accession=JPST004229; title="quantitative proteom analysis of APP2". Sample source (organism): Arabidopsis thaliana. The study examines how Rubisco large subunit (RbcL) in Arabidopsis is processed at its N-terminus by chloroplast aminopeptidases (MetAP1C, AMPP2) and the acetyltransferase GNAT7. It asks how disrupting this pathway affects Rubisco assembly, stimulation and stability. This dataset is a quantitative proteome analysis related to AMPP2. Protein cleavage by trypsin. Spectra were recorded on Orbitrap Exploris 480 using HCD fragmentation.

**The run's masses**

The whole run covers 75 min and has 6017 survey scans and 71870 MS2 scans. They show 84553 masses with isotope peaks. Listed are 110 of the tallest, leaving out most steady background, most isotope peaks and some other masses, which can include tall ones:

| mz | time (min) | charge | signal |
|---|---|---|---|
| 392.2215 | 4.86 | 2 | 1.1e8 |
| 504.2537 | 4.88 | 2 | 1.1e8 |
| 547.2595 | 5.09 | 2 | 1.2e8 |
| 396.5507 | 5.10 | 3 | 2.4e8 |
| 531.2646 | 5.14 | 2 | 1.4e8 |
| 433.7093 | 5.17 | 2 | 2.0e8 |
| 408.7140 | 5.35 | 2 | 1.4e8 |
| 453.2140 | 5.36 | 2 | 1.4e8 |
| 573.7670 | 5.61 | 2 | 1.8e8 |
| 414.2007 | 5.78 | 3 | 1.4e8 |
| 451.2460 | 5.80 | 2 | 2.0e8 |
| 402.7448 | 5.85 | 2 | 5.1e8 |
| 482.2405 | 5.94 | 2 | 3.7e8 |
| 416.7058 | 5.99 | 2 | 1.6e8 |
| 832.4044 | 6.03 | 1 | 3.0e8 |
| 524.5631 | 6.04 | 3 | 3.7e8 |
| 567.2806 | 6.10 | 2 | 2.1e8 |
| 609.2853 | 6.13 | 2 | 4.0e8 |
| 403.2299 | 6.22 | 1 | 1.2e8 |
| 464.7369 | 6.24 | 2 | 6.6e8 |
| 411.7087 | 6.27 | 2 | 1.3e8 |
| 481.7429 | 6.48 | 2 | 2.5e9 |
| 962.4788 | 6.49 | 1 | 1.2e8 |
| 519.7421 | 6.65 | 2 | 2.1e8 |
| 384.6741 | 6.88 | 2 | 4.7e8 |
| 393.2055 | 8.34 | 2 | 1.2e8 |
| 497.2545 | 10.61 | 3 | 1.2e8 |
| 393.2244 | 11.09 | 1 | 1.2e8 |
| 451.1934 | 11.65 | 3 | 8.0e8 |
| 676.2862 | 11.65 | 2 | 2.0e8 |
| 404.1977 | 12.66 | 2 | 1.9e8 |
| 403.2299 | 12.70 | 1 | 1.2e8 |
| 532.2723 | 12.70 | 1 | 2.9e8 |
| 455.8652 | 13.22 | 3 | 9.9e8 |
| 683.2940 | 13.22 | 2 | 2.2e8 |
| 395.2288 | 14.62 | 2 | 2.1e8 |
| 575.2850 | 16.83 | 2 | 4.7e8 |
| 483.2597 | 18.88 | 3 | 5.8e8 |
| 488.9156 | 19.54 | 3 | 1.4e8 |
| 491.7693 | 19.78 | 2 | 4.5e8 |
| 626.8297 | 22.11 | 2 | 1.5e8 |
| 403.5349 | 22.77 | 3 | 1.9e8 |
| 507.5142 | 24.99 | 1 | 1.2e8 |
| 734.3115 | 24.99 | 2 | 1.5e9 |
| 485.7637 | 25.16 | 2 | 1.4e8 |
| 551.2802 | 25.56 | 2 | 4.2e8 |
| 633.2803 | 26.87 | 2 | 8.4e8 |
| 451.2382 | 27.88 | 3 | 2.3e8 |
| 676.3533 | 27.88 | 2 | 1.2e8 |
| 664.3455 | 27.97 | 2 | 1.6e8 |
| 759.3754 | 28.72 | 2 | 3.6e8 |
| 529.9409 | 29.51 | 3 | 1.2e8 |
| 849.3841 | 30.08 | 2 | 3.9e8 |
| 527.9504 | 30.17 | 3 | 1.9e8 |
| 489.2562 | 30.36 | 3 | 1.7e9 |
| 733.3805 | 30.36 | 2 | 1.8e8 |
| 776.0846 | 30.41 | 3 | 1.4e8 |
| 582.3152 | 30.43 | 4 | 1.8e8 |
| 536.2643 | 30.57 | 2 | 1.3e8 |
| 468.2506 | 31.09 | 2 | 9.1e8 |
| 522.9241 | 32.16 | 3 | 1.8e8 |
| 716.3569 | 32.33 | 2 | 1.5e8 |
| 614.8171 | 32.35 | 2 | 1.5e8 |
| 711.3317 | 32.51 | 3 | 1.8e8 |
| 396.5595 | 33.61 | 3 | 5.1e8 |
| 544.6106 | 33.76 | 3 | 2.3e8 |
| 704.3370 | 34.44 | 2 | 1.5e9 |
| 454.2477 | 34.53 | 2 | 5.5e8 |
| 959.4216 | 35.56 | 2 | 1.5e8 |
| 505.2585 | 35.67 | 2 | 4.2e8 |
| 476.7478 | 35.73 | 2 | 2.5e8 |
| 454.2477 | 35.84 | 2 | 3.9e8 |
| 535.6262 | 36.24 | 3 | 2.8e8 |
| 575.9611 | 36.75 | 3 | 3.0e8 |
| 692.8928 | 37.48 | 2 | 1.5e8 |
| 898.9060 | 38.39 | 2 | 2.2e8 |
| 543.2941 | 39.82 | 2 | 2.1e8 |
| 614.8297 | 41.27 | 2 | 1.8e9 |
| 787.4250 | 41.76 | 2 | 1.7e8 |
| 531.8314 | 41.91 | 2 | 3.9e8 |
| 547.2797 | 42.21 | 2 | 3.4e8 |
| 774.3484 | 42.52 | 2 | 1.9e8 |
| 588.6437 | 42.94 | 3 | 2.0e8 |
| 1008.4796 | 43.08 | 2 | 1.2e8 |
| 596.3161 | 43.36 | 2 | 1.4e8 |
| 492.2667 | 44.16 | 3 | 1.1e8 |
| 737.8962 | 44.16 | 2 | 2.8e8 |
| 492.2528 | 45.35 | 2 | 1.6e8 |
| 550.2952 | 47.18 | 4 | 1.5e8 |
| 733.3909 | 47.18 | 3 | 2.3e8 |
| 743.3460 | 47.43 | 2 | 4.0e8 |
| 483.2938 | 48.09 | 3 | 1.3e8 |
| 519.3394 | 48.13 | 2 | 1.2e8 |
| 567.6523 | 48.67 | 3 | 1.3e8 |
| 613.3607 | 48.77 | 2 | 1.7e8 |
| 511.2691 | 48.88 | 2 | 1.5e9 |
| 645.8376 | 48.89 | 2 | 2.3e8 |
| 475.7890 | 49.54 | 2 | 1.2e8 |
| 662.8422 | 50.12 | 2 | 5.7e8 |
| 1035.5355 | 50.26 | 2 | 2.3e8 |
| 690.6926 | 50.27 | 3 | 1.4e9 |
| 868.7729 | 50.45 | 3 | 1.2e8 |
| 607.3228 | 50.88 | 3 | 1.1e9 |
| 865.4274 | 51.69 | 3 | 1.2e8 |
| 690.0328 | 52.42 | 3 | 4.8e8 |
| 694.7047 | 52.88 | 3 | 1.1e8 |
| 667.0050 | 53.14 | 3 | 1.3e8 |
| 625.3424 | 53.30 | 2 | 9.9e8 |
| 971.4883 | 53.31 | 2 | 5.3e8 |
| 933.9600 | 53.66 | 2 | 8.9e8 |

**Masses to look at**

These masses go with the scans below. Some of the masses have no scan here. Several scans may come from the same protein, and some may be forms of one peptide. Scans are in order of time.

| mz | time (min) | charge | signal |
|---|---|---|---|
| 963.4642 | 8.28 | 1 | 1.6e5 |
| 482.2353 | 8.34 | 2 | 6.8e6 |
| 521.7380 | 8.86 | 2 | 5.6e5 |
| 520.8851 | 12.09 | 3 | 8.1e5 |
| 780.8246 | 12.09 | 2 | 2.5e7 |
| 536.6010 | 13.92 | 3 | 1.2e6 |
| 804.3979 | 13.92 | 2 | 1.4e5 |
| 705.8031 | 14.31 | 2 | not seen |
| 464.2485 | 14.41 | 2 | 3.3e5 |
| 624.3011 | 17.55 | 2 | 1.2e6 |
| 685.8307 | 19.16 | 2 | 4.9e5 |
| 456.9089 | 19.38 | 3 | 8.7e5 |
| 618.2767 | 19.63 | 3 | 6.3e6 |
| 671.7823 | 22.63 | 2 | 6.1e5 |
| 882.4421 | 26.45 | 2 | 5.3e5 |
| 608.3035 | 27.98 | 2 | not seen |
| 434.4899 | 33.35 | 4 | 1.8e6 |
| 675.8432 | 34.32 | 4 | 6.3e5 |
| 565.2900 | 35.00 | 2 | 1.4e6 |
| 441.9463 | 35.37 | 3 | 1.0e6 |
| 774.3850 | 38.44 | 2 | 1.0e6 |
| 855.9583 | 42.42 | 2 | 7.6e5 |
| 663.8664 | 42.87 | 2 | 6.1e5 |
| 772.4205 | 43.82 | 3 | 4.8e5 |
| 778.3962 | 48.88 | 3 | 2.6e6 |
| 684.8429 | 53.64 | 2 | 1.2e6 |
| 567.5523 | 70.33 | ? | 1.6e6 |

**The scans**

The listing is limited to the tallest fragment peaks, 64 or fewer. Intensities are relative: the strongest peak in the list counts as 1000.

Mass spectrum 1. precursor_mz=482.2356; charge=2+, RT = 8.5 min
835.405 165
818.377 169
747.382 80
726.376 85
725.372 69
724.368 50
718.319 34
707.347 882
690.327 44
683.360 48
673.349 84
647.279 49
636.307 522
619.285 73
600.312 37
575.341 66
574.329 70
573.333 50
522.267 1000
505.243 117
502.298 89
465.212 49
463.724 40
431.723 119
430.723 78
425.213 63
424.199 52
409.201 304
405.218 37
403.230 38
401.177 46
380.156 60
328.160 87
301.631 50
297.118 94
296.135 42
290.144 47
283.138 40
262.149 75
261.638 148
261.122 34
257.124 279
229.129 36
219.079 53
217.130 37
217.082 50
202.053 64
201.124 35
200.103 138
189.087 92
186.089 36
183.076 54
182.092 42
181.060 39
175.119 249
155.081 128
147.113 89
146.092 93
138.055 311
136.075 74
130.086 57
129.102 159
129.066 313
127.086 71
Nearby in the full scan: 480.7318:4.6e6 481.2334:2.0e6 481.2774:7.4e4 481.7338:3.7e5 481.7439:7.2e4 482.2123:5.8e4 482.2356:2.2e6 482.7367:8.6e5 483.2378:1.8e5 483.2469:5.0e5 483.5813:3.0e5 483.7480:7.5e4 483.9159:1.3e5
Assigned peaks: y(1) = 175.119, y(2) = 262.149, y(3) = 425.213, y(4) = 522.267, y(4)++ = 261.638, y(5) = 636.307, y(6) = 707.347, y(7) = 835.405, b(2) = 129.066, b(3) = 257.124, b(4) = 328.160, y(4)-NH3 = 505.243, y(5)-NH3 = 619.285, y(7)-NH3 = 818.377, y(7)-H2O++ = 409.201, a(3) = 229.129, internal AN = 186.089, internal AQ = 200.103, internal PY = 261.122, internal ANP = 283.138, imm. Y = 136.075
Candidates, best first:
#1 GAQANPYSR | firm, 99%
Source protein: Rapid alkalinization factor 23 (RALF23, Q9LUS7) (or a close relative)

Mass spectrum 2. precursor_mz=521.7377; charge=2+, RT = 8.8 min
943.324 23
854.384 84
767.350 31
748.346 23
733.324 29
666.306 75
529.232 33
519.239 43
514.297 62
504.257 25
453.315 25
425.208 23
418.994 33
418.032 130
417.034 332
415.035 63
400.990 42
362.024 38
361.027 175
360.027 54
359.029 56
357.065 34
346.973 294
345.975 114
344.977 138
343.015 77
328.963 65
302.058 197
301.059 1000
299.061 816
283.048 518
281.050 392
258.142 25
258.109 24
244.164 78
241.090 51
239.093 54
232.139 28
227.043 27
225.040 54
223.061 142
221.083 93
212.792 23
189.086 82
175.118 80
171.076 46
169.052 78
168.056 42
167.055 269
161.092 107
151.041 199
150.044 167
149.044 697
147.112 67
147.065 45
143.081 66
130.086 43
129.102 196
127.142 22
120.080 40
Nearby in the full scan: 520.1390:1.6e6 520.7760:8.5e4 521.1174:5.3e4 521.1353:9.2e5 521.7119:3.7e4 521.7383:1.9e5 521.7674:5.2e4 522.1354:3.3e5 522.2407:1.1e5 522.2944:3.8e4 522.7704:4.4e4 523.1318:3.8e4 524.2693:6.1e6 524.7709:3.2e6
Assigned peaks: y(1) = 147.112, y(4) = 519.239, y(5) = 666.306, y(6) = 767.350, y(7) = 854.384, b(2) = 189.086, y(1)-H2O = 129.102, y(1)-NH3 = 130.086, y(2)-H2O = 258.142, b(2)-H2O = 171.076, b(3)-H2O = 258.109, a(2) = 161.092, imm. F = 120.080
Candidates, best first:
#1 STSTFDQEK | good, 90%
Source protein: Chaperonin CPN60-like 2, mitochondrial (At3g13860, Q93ZM7)

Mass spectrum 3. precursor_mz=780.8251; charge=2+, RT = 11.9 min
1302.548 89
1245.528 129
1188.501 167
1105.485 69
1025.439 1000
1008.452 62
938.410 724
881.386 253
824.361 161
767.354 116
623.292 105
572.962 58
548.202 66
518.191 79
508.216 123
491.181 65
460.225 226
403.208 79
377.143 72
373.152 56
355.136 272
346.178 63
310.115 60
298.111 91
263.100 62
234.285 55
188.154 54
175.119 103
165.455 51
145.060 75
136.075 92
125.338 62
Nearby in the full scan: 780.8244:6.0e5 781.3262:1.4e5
Assigned peaks: y(1) = 175.119, y(4) = 346.178, y(5) = 403.208, y(6) = 460.225, y(7) = 623.292, y(9) = 767.354, y(10) = 824.361, y(11) = 881.386, y(12) = 938.410, y(13) = 1025.439, y(14) = 1188.501, y(15) = 1245.528, y(16) = 1302.548, b(2) = 145.060, b(6) = 373.152, b(5)-H2O = 298.111, b(6)-H2O = 355.136, b(7)-H2O = 518.191, imm. Y = 136.075
Candidates, best first:
#1 SGGGGGYSGGGGSYGGGGGR | firm, 99%
Source protein: Glycine-rich RNA-binding protein 7 (RBG7, Q03250)

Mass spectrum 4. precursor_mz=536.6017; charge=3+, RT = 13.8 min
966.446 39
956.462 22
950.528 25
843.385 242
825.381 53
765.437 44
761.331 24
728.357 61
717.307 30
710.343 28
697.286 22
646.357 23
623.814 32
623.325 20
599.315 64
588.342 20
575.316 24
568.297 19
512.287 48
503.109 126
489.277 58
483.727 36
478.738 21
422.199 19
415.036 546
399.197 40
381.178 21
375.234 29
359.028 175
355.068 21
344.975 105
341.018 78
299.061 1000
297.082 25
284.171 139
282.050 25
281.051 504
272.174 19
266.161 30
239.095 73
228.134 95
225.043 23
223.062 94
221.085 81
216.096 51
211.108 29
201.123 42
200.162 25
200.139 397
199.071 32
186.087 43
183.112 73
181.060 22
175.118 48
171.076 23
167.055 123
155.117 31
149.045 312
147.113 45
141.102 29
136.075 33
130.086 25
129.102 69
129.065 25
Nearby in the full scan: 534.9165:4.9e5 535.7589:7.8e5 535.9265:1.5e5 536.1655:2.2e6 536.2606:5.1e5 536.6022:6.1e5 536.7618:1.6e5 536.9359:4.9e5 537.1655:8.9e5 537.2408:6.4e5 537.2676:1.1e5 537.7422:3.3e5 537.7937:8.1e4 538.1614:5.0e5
Assigned peaks: y(1) = 175.118, y(3) = 375.234, y(4) = 512.287, y(7) = 765.437, y(9) = 950.528, y(11)++ = 568.297, b(2) = 216.096, y(12)-H2O++ = 623.325, y(12)-NH3++ = 623.814, b(2)-NH3 = 199.071, b(7)-H2O = 697.286
Candidates, best first:
#1 SQEQGQGQGPVHSIR | good, 90%
Source protein: Protein ECERIFERUM 26 (CER26, Q9SVM9)

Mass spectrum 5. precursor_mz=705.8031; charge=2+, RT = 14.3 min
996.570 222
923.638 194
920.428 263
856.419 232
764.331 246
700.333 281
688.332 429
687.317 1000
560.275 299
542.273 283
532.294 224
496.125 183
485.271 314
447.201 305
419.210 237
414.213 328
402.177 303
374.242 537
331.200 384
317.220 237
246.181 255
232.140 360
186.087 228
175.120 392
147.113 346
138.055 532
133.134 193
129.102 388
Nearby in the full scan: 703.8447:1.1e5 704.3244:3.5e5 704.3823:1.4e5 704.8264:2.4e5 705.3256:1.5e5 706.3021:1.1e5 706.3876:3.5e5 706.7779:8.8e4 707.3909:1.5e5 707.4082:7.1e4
Assigned peaks: y(1) = 175.120, y(3) = 419.210, y(6) = 764.331, y(8) = 920.428, b(3) = 186.087, y(3)-NH3 = 402.177, y(6)-CH4SO = 700.333, y(8)-CH4SO = 856.419
Candidates, best first:
#1 GGAASM(ox)GVTDEPM(ox)R | good, 90%
Source protein: hypothetical protein (At4g05400, A0A384LFU6)

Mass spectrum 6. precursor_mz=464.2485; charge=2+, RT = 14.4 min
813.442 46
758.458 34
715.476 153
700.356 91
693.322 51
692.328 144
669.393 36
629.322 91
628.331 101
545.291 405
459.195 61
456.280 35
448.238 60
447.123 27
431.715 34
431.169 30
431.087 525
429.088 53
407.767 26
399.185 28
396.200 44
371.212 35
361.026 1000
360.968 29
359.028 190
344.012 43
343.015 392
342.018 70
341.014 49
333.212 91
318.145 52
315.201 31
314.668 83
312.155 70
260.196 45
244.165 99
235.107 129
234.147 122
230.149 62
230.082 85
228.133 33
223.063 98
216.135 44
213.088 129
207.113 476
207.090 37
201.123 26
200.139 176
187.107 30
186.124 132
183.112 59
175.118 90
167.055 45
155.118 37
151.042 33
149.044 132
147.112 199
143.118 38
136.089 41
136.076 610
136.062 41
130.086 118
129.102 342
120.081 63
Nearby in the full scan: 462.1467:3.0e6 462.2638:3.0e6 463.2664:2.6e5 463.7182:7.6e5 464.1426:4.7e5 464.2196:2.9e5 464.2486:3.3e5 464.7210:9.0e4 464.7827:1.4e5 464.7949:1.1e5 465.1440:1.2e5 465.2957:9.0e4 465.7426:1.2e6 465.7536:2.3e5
Assigned peaks: y(1) = 147.112, y(2) = 244.165, y(3) = 315.201, y(6) = 629.322, y(7) = 700.356, y(8) = 813.442, b(2) = 228.133, y(1)-H2O = 129.102, y(1)-NH3 = 130.086, a(2) = 200.139
Candidates, best first:
#1 NLADAQAPK | good, 90%
Source protein: Beta carbonic anhydrase 5, chloroplastic (BCA5, Q94CE3)
Probable second peptide in the scan: AYM(ox)PDVSK (2+), giving b(2) = 235.107, y(3) = 333.212, y(4) = 448.238, y(5) = 545.291, y(6) = 692.328

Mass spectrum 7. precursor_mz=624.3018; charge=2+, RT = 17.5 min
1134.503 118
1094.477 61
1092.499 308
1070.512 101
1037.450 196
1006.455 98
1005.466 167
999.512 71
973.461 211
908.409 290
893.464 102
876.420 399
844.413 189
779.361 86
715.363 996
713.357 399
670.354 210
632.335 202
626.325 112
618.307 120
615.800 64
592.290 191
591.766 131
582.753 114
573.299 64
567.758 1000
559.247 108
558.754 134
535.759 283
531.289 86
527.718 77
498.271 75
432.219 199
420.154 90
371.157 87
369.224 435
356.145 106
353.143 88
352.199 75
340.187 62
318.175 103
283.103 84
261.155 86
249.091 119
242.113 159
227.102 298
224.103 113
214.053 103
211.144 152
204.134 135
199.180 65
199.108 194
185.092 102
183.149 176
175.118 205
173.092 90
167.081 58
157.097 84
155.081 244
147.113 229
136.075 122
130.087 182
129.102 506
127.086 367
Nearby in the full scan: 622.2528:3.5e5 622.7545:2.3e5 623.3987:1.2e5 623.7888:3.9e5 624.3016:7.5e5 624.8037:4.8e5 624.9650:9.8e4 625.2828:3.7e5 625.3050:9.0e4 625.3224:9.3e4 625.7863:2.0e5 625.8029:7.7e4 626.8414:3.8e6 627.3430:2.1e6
Assigned peaks: y(1) = 147.113, y(2) = 204.134, y(3) = 261.155, y(4) = 318.175, y(5) = 432.219, y(6) = 531.289, y(7) = 632.335, y(8) = 779.361, y(9) = 908.409, y(10) = 1037.450, y(11) = 1134.503, y(11)++ = 567.758, b(2) = 211.144, b(3) = 340.187, y(1)-H2O = 129.102, y(1)-NH3 = 130.087, y(9)-CH4SO = 844.413, y(10)-CH4SO = 973.461, y(11)-CH4SO = 1070.512, y(11)-CH4SO++ = 535.759, y(11)-H2O++ = 558.754, y(11)-NH3++ = 559.247, a(2) = 183.149, internal PEE = 356.145
Candidates, best first:
#1 LPEEM(ox)TVNGGGK | firm, 99%
Source protein: Glycerol-3-phosphate 2-O-acyltransferase 4 (GPAT4, Q9LMM0) (or a close relative)
Probable second peptide in the scan: GPSEYSQEPPR (2+), giving b(2) = 155.081, y(1) = 175.118, b(3) = 242.113, y(3) = 369.224, b(4) = 371.157, y(5) = 626.325, y(6) = 713.357, y(7) = 876.420, y(8) = 1005.466, y(9) = 1092.499

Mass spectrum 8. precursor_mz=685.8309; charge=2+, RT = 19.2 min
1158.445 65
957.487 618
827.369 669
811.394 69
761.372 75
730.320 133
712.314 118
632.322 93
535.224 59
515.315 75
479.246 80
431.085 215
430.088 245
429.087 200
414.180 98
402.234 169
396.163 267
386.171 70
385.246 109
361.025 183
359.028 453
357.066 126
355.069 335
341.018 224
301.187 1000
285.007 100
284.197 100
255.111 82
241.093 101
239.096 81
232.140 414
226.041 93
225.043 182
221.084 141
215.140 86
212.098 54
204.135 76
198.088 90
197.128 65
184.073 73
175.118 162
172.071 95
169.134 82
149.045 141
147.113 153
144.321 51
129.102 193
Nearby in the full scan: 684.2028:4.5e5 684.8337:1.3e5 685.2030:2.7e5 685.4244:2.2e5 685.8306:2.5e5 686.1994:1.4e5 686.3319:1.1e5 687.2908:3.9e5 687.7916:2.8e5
Assigned peaks: y(1) = 147.113, y(6) = 632.322, y(7) = 761.372, y(9) = 957.487, y(9)++ = 479.246, b(3) = 172.071, y(1)-H2O = 129.102, b(7)-H2O = 396.163
Candidates, best first:
#1 GGGGGGAPVEGEEAVK | good, 90%
Source protein: hypothetical protein (At4g05400, A0A384LFU6)

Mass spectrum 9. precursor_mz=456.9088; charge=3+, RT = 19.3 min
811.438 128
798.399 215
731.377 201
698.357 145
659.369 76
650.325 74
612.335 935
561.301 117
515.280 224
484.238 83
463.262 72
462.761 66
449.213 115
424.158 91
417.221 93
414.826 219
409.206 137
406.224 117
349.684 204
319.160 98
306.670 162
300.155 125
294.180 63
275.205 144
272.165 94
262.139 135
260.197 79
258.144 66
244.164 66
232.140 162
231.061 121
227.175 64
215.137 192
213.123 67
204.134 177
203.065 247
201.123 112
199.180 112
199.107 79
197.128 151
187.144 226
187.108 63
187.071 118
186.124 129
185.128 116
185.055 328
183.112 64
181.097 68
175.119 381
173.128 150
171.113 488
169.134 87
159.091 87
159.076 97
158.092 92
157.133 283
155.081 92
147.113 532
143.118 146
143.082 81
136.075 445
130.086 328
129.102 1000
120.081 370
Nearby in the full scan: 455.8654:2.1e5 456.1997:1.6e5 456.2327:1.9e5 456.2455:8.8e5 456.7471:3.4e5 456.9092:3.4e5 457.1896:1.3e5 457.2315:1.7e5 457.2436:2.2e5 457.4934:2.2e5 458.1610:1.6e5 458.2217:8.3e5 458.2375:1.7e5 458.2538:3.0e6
Assigned peaks: y(1) = 147.113, y(2) = 275.205, y(6) = 561.301, y(7) = 698.357, y(7)++ = 349.684, y(8) = 811.438, y(8)++ = 406.224, y(9)++ = 462.761, b(2) = 231.061, y(1)-H2O = 129.102, y(1)-NH3 = 130.086, y(3)-NH3++ = 187.108, a(2) = 203.065, y(9)++ M+1 = 463.262
Candidates, best first:
#1 DDTIILHGGGDKK | firm, 99%
Source protein: Chaperonin CPN60-like 2, mitochondrial (At3g13860, Q93ZM7)
Probable second peptide in the scan: LGEPPVDGK (2+), giving b(2) = 171.113, y(2) = 204.134, b(3) = 300.155, y(3) = 319.160, y(5) = 515.280, y(6) = 612.335, y(8) = 798.399

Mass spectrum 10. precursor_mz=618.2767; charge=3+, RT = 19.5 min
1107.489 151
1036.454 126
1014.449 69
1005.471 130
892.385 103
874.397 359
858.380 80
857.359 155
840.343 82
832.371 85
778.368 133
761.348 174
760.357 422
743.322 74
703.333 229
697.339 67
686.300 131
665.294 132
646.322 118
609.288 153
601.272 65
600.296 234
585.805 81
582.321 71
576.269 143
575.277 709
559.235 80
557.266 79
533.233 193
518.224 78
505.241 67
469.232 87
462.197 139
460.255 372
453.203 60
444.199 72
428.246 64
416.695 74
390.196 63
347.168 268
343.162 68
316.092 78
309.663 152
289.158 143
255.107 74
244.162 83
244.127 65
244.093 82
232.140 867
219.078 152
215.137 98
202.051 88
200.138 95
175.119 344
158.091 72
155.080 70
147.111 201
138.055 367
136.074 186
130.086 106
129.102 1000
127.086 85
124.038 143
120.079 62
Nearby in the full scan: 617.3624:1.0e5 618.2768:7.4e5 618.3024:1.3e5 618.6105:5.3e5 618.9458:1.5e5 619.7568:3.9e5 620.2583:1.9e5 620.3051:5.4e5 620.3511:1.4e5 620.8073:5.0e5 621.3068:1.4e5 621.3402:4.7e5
Assigned peaks: y(1) = 175.119, y(2) = 232.140, y(3) = 347.168, y(4) = 460.255, y(5) = 575.277, y(6) = 703.333, y(7) = 760.357, y(8) = 874.397, b(2) = 219.078, b(4) = 462.197, b(5) = 533.233, b(6) = 646.322, b(8) = 832.371, b(8)++ = 416.695, y(1)-NH3 = 158.091, y(5)-H2O = 557.266, y(6)-NH3 = 686.300, y(6)-H2O++ = 343.162, y(7)-NH3 = 743.322, y(8)-NH3 = 857.359, y(10)-CH4SO = 1014.449, b(2)-CH4SO = 155.080, b(6)-CH4SO = 582.321, a(5) = 505.241, internal QD = 244.093, internal KD = 244.127, internal KDAI = 428.246
Candidates, best first:
#1 AM(ox)KDAIEGM(ox)NGQDLDGR | firm, 99%
Source protein: Glycine-rich RNA-binding protein 7 (RBG7, Q03250)

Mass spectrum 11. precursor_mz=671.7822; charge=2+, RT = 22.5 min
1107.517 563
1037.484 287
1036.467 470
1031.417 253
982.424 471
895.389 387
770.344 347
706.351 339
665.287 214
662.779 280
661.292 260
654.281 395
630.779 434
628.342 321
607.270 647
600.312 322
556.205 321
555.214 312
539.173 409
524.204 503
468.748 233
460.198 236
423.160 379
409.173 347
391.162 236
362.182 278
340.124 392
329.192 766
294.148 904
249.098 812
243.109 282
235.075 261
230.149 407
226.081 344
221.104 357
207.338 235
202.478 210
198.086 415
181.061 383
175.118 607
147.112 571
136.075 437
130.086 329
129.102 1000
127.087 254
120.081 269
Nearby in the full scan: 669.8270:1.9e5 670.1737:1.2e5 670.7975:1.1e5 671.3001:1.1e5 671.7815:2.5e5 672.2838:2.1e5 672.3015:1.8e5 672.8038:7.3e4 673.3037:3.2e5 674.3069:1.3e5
Assigned peaks: y(1) = 147.112, y(2) = 294.148, y(3) = 409.173, y(4) = 524.204, y(6) = 770.344, b(2) = 243.109, y(1)-H2O = 129.102, y(1)-NH3 = 130.086, y(2)-CH4SO = 230.149, y(3)-H2O = 391.162, y(5)-CH4SO = 607.270, b(2)-NH3 = 226.081, b(3)-NH3 = 340.124, b(5)-H2O = 555.214, b(5)-NH3 = 556.205, b(6)-H2O = 654.281, b(9)-H2O = 1031.417, parent-H2O++ = 662.779, imm. F = 120.081
Candidates, best first:
#1 QNNTDVFDDM(ox)K | firm, 99%
Source protein: Beta carbonic anhydrase 5, chloroplastic (BCA5, Q94CE3)

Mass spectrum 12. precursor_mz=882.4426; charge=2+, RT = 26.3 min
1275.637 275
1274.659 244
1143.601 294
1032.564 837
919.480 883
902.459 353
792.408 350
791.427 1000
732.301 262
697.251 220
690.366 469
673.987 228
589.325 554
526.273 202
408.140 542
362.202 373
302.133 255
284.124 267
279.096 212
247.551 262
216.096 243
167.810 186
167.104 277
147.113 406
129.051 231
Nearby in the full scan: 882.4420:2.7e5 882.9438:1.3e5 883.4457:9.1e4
Assigned peaks: y(1) = 147.113, y(5) = 589.325, y(6) = 690.366, y(7) = 791.427, y(8) = 919.480, y(9) = 1032.564, y(11) = 1274.659, b(3) = 302.133, b(7) = 732.301, y(8)-NH3 = 902.459, y(10)-NH3 = 1143.601, b(3)-H2O = 284.124, internal TN = 216.096
Candidates, best first:
#1 VSDSTNQLQTTSQNLK | firm, 99%
Source protein: hypothetical protein (AT9943_LOCUS17149, A0A7G2F241)

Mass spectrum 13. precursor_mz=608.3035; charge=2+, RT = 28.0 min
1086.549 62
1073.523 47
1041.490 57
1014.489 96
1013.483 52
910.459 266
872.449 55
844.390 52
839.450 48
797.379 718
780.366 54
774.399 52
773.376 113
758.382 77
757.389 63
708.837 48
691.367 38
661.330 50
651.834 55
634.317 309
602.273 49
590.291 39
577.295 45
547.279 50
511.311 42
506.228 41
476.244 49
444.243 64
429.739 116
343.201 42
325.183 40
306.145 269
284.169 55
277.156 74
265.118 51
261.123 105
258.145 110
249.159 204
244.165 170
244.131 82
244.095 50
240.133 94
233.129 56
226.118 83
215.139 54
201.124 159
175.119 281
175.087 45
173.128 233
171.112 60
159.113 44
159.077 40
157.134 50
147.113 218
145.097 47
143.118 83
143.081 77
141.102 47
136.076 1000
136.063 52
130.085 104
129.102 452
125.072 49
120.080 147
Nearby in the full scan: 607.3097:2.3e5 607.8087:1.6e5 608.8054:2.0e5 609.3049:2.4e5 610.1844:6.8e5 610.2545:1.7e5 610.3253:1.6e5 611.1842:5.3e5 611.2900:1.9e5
Assigned peaks: y(1) = 175.119, y(4) = 476.244, y(5) = 547.279, y(6) = 634.317, y(7) = 797.379, y(8) = 910.459, y(9) = 1073.523, b(2) = 143.081, b(3) = 306.145, b(10) = 1041.490, b(2)-H2O = 125.072, internal SA = 159.077, internal YI-CO = 249.159, internal YI = 277.156, imm. Y = 136.076
Candidates, best first:
#1 AAYIYSAETAR | firm, 99%
Source protein: Protein ECERIFERUM 26 (CER26, Q9SVM9)

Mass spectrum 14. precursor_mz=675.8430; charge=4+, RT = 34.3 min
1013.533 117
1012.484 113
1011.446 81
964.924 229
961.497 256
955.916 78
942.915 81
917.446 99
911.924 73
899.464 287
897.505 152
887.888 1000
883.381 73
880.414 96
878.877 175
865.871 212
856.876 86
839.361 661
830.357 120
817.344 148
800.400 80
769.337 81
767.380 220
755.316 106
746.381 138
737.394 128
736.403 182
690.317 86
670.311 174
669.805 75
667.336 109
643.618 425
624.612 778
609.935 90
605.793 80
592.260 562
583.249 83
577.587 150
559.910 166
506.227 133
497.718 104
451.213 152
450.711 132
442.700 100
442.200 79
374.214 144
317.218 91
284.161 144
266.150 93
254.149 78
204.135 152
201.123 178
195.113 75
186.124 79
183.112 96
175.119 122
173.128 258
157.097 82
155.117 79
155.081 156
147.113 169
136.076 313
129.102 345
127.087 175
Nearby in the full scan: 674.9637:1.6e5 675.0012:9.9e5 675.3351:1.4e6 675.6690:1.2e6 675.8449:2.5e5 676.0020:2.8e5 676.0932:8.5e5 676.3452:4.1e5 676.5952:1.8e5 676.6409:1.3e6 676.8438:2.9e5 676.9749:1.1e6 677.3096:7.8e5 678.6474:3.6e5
Assigned peaks: y(1) = 147.113, y(9) = 961.497, y(22)+++ = 767.380, y(23)+++ = 800.400, b(2) = 201.123, y(1)-H2O = 129.102, y(7)-NH3 = 746.381, y(9)-CH4SO = 897.505, y(11)-NH3++ = 605.793, b(2)-H2O = 183.112, b(3)-H2O = 284.161, a(2) = 173.128
Candidates, best first:
#1 LSTVGATRPTETGTTHEPTGLDLAM(ox)K | tentative, 60%
#2 something else | tentative, 40%
Source protein: Protein ECERIFERUM 26 (CER26, Q9SVM9), if the peptide is right

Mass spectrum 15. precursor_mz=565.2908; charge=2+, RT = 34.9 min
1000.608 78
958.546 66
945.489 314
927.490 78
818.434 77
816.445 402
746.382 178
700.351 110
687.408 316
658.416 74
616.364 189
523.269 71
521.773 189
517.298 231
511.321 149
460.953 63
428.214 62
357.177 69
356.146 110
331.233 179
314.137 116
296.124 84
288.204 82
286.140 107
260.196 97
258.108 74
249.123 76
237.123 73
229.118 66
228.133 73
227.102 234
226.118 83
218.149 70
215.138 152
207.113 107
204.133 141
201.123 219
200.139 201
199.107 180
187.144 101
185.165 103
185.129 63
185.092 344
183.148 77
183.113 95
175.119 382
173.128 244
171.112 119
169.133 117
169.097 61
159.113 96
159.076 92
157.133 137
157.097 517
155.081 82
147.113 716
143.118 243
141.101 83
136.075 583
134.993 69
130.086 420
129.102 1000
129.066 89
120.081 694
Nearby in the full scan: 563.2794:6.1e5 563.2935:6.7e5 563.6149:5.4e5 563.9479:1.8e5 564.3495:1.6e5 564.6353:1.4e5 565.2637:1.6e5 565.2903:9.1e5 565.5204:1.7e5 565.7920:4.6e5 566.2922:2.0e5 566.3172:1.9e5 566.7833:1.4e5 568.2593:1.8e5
Assigned peaks: y(1) = 147.113, y(2) = 260.196, y(3) = 331.233, y(5) = 517.298, y(6) = 616.364, y(7) = 687.408, y(8) = 816.445, y(9) = 945.489, y(10)++ = 521.773, b(2) = 185.092, b(3) = 314.137, y(1)-H2O = 129.102, y(1)-NH3 = 130.086, y(9)-H2O = 927.490, b(3)-H2O = 296.124, a(2) = 157.097, a(3) = 286.140, internal ADA = 258.108, internal PEE = 356.146, internal AVAD = 357.177
Candidates, best first:
#1 SPEEAVADAIK | firm, 99%
Source protein: Probable beta-D-xylosidase 6 (BXL6, Q9LXA8)

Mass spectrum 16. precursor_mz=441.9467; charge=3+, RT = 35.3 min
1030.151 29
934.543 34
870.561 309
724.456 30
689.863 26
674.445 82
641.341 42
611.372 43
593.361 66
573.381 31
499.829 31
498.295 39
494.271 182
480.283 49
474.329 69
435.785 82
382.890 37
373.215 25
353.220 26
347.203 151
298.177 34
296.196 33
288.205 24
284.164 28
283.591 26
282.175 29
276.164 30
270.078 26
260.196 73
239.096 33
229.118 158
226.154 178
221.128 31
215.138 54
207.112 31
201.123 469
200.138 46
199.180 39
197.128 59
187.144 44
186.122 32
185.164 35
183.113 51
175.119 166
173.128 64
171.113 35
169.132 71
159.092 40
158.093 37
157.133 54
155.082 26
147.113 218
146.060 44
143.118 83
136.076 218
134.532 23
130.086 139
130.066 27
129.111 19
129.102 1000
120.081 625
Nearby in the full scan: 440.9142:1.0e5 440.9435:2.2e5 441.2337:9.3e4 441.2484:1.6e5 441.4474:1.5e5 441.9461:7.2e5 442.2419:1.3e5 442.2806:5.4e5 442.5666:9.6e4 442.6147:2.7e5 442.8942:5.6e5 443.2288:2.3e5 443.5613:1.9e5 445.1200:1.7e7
Assigned peaks: y(1) = 147.113, y(2) = 260.196, y(3)++ = 187.144, y(4) = 474.329, y(6) = 674.445, y(8) = 870.561, y(8)++ = 435.785, y(9)++ = 499.829, b(2) = 229.118, b(5)++ = 276.164, y(1)-H2O = 129.102, y(1)-NH3 = 130.086, a(2) = 201.123, a(3) = 298.177, internal PVTVT = 498.295, internal PVTVTI = 611.372
Candidates, best first:
#1 VEPKPVTVTIIK | firm, 99%
Source protein: Protein ECERIFERUM 26 (CER26, Q9SVM9)

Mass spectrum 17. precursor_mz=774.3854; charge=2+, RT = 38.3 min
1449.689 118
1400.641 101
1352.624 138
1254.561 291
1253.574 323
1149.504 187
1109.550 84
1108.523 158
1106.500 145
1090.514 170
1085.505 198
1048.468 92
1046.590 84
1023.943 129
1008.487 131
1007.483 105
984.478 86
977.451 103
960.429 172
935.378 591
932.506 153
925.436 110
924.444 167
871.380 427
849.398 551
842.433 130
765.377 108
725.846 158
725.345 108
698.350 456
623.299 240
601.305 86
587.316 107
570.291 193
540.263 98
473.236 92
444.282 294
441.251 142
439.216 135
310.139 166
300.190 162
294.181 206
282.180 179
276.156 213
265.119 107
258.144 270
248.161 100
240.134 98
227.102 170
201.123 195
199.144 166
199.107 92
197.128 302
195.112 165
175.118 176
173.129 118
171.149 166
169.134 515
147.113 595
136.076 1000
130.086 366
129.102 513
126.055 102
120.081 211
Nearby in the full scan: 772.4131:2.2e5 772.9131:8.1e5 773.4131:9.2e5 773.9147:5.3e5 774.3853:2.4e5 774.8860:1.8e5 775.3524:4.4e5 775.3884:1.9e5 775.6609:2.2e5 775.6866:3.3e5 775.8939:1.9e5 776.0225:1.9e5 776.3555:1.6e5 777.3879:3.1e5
Assigned peaks: y(1) = 175.118, y(7) = 935.378, y(8) = 1048.468, y(9) = 1149.504, b(2) = 199.144, b(3) = 300.190, y(7)-CH4SO = 871.380, y(9)-CH4SO = 1085.505, b(3)-H2O = 282.180, a(2) = 171.149, parent-H2O++ = 765.377
Candidates, best first:
#1 VVTVTLPEEEM(ox)ER | good, 90%
Source protein: Protein ECERIFERUM 26 (CER26, Q9SVM9)

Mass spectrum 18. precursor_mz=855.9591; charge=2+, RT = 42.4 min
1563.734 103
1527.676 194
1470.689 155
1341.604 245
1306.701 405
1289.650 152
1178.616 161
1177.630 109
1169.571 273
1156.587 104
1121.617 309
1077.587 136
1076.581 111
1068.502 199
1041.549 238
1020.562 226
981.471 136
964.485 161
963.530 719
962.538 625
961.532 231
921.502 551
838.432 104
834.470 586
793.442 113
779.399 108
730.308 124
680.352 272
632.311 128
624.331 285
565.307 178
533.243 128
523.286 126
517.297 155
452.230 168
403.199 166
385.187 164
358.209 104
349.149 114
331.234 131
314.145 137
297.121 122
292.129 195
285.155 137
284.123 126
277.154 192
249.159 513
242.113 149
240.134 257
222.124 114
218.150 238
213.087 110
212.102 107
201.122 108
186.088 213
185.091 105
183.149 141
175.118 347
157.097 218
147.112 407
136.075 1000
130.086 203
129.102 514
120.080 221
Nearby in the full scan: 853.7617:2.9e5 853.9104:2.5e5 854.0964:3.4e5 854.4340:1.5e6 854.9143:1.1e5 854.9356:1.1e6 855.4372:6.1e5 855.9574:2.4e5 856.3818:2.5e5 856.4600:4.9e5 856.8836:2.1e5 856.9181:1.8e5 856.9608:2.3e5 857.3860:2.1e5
Assigned peaks: y(1) = 147.112, y(4) = 523.286, y(5) = 624.331, y(7) = 834.470, y(8) = 921.502, y(9) = 1020.562, y(10) = 1121.617, y(12) = 1306.701, b(2) = 277.154, y(1)-H2O = 129.102, y(1)-NH3 = 130.086, y(3)-H2O = 358.209, a(2) = 249.159, internal QGQ = 314.145, internal YQG = 349.149, imm. F = 120.080, imm. Y = 136.075
Candidates, best first:
#1 IYQGQTVSPITFQTK | firm, 99%
Source protein: Thiosulfate/3-mercaptopyruvate sulfurtransferase 1, mitochondrial (STR1, O64530)

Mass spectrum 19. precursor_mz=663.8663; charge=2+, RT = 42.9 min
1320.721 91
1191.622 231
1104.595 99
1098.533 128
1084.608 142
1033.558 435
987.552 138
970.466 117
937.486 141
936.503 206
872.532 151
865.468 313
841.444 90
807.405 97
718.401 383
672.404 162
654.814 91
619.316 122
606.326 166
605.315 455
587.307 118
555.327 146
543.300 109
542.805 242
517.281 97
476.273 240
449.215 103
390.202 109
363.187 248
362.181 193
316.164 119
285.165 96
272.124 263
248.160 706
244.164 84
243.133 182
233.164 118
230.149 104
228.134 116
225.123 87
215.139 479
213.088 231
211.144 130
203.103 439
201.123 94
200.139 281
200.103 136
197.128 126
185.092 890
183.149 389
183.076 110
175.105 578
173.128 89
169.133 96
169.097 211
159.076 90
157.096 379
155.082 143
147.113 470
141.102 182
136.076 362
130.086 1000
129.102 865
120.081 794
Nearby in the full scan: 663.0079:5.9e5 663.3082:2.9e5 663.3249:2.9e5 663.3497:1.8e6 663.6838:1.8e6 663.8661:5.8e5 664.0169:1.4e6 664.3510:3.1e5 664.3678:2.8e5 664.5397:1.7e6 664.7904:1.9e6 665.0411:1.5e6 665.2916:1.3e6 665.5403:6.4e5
Assigned peaks: y(1) = 147.113, y(6) = 672.404, y(8) = 872.532, y(9) = 987.552, y(10) = 1084.608, y(10)++ = 542.805, b(2) = 243.133, y(1)-H2O = 129.102, y(1)-NH3 = 130.086, y(2)-H2O = 200.139, y(2)-NH3 = 201.123, b(2)-H2O = 225.123, a(2) = 215.139
Candidates, best first:
#1 EIPDSINIQVAK | good, 90%
Source protein: Ribokinase (RBSK, A1A6H3)

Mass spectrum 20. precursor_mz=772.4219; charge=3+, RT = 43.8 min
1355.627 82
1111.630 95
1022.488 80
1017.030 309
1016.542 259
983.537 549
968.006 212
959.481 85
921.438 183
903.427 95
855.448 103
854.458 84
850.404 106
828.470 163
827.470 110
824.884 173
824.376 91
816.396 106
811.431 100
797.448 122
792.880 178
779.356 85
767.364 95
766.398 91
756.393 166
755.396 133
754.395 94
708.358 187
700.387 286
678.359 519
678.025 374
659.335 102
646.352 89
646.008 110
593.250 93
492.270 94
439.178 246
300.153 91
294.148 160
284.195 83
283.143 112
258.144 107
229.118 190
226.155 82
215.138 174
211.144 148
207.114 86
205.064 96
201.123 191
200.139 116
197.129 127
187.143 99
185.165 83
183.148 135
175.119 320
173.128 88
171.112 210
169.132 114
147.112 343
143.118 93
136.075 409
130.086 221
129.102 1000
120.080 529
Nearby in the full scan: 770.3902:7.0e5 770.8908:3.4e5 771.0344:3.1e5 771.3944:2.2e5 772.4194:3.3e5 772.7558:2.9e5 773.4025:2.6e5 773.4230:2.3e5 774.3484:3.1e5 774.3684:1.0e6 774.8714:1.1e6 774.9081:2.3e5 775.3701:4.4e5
Assigned peaks: y(1) = 147.112, y(6) = 700.387, y(9) = 983.537, y(9)++ = 492.270, y(10) = 1111.630, y(16)++ = 797.448, y(19)++ = 968.006, y(20)++ = 1016.542, y(20)+++ = 678.025, b(2) = 171.112, b(3) = 284.195, y(1)-H2O = 129.102, y(1)-NH3 = 130.086, y(2)-H2O = 258.144, y(19)-NH3++ = 959.481, a(2) = 143.118, internal PPED = 439.178, y(20)+++ M+1 = 678.359
Candidates, best first:
#1 LGLPPEDPATAAAKPSVPVVEEK | good, 90%
Source protein: ubiquitinyl hydrolase 1 (AT9943_LOCUS350, A0A7G2DRW9)

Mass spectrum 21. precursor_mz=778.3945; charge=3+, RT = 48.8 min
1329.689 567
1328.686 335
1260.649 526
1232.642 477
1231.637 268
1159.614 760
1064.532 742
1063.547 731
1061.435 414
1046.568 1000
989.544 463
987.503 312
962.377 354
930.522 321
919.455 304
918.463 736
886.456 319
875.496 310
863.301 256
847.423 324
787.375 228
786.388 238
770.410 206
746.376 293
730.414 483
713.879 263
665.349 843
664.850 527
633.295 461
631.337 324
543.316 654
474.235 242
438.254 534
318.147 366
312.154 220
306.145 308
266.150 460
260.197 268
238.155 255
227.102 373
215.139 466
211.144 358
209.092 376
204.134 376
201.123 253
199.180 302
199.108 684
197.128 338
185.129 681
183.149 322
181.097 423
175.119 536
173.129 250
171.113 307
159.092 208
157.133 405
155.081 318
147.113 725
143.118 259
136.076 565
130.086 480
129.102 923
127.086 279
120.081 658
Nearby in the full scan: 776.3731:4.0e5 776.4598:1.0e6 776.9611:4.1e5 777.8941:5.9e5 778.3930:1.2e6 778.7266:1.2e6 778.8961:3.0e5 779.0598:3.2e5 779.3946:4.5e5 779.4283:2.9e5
Assigned peaks: y(1) = 175.119, y(3)++ = 181.097, y(6) = 633.295, y(7) = 746.376, y(8) = 847.423, y(9) = 918.463, b(2) = 171.113, b(3) = 318.147, a(2) = 143.118
Candidates, best first:
#1 AVM(ox)ISTPEEITQVATISANGER | good, 90%
Source protein: Chaperonin CPN60-like 2, mitochondrial (At3g13860, Q93ZM7)
Probable second peptide in the scan: EPPPAPFFEPGELK (2+), giving y(1) = 147.113, b(2) = 227.102, y(2) = 260.197, y(5) = 543.316, y(9) = 1063.547, y(11) = 1231.637, y(12) = 1328.686

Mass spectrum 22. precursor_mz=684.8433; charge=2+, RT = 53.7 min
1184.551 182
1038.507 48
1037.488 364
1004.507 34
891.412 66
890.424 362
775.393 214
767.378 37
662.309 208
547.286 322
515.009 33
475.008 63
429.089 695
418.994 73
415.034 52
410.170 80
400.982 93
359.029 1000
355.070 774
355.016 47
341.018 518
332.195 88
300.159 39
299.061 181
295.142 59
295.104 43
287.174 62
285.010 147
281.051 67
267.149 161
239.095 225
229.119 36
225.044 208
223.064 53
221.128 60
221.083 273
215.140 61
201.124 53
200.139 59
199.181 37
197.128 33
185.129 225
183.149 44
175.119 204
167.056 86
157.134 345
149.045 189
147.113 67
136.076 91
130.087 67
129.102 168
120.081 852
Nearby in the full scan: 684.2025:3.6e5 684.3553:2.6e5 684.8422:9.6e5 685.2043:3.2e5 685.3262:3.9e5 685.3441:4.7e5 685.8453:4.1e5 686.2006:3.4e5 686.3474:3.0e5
Assigned peaks: y(1) = 175.119, y(5) = 547.286, y(6) = 662.309, y(7) = 775.393, y(8) = 890.424, y(9) = 1037.488, y(10) = 1184.551, b(2) = 185.129, b(3) = 332.195, a(2) = 157.134, internal FFD = 410.170, imm. F = 120.081
Candidates, best first:
#1 ALFFDLDGISDR | firm, 99%
Source protein: Thiosulfate/3-mercaptopyruvate sulfurtransferase 1, mitochondrial (STR1, O64530)

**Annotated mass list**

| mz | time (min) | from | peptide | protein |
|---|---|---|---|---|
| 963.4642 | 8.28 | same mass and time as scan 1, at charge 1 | GAQANPYSR | RALF23 (or a close relative) |
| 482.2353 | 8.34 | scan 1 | GAQANPYSR | RALF23 (or a close relative) |
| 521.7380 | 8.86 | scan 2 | STSTFDQEK | At3g13860 |
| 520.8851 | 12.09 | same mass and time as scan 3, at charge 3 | SGGGGGYSGGGGSYGGGGGR | RBG7 |
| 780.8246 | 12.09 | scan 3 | SGGGGGYSGGGGSYGGGGGR | RBG7 |
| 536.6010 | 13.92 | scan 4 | SQEQGQGQGPVHSIR | CER26 |
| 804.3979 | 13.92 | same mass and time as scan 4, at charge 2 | SQEQGQGQGPVHSIR | CER26 |
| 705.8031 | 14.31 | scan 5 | GGAASM(ox)GVTDEPM(ox)R | hypothetical protein (A0A384LFU6) |
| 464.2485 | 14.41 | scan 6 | NLADAQAPK | BCA5 |
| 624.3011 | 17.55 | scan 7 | LPEEM(ox)TVNGGGK | GPAT4 (or a close relative) |
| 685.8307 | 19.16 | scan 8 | GGGGGGAPVEGEEAVK | hypothetical protein (A0A384LFU6) |
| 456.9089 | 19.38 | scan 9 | DDTIILHGGGDKK | At3g13860 |
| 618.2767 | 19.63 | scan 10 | AM(ox)KDAIEGM(ox)NGQDLDGR | RBG7 |
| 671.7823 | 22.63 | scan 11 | QNNTDVFDDM(ox)K | BCA5 |
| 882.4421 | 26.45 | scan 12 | VSDSTNQLQTTSQNLK | hypothetical protein (A0A7G2F241) |
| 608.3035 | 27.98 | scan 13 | AAYIYSAETAR | CER26 |
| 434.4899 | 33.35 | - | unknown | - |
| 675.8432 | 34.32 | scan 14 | LSTVGATRPTETGTTHEPTGLDLAM(ox)K (uncertain) | CER26, if the peptide is right |
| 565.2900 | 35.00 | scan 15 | SPEEAVADAIK | BXL6 |
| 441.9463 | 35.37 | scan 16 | VEPKPVTVTIIK | CER26 |
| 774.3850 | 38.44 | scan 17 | VVTVTLPEEEM(ox)ER | CER26 |
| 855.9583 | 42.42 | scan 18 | IYQGQTVSPITFQTK | STR1 |
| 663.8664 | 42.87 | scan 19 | EIPDSINIQVAK | RBSK |
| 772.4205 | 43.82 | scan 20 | LGLPPEDPATAAAKPSVPVVEEK | ubiquitinyl hydrolase 1 (A0A7G2DRW9) |
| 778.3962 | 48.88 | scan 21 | AVM(ox)ISTPEEITQVATISANGER | At3g13860 |
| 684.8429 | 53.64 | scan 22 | ALFFDLDGISDR | STR1 |
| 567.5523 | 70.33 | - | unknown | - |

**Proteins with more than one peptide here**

- Scans 2, 9 and 21: 3 peptides of Chaperonin CPN60-like 2, mitochondrial (At3g13860, Q93ZM7). These scans cover residues 165-186, 358-370 and 386-394 of its 572 residues.
- Scans 3 and 10: 2 peptides of Glycine-rich RNA-binding protein 7 (RBG7, Q03250). These scans cover residues 61-77 and 105-124 of its 176 residues.
- Scans 4, 13, 16 and 17: 4 peptides of Protein ECERIFERUM 26 (CER26, Q9SVM9). These scans cover residues 4-18, 50-60, 276-287 and 403-415 of its 428 residues. Scan 14 may belong here too.
- Scans 5 and 8: 2 peptides of hypothetical protein (At4g05400, A0A384LFU6). These scans cover residues 50-65 and 122-135 of its 250 residues.
- Scans 6 and 11: 2 peptides of Beta carbonic anhydrase 5, chloroplastic (BCA5, Q94CE3). These scans cover residues 76-86 and 106-114 of its 301 residues.
- Scans 18 and 22: 2 peptides of Thiosulfate/3-mercaptopyruvate sulfurtransferase 1, mitochondrial (STR1, O64530). These scans cover residues 123-134 and 228-242 of its 379 residues.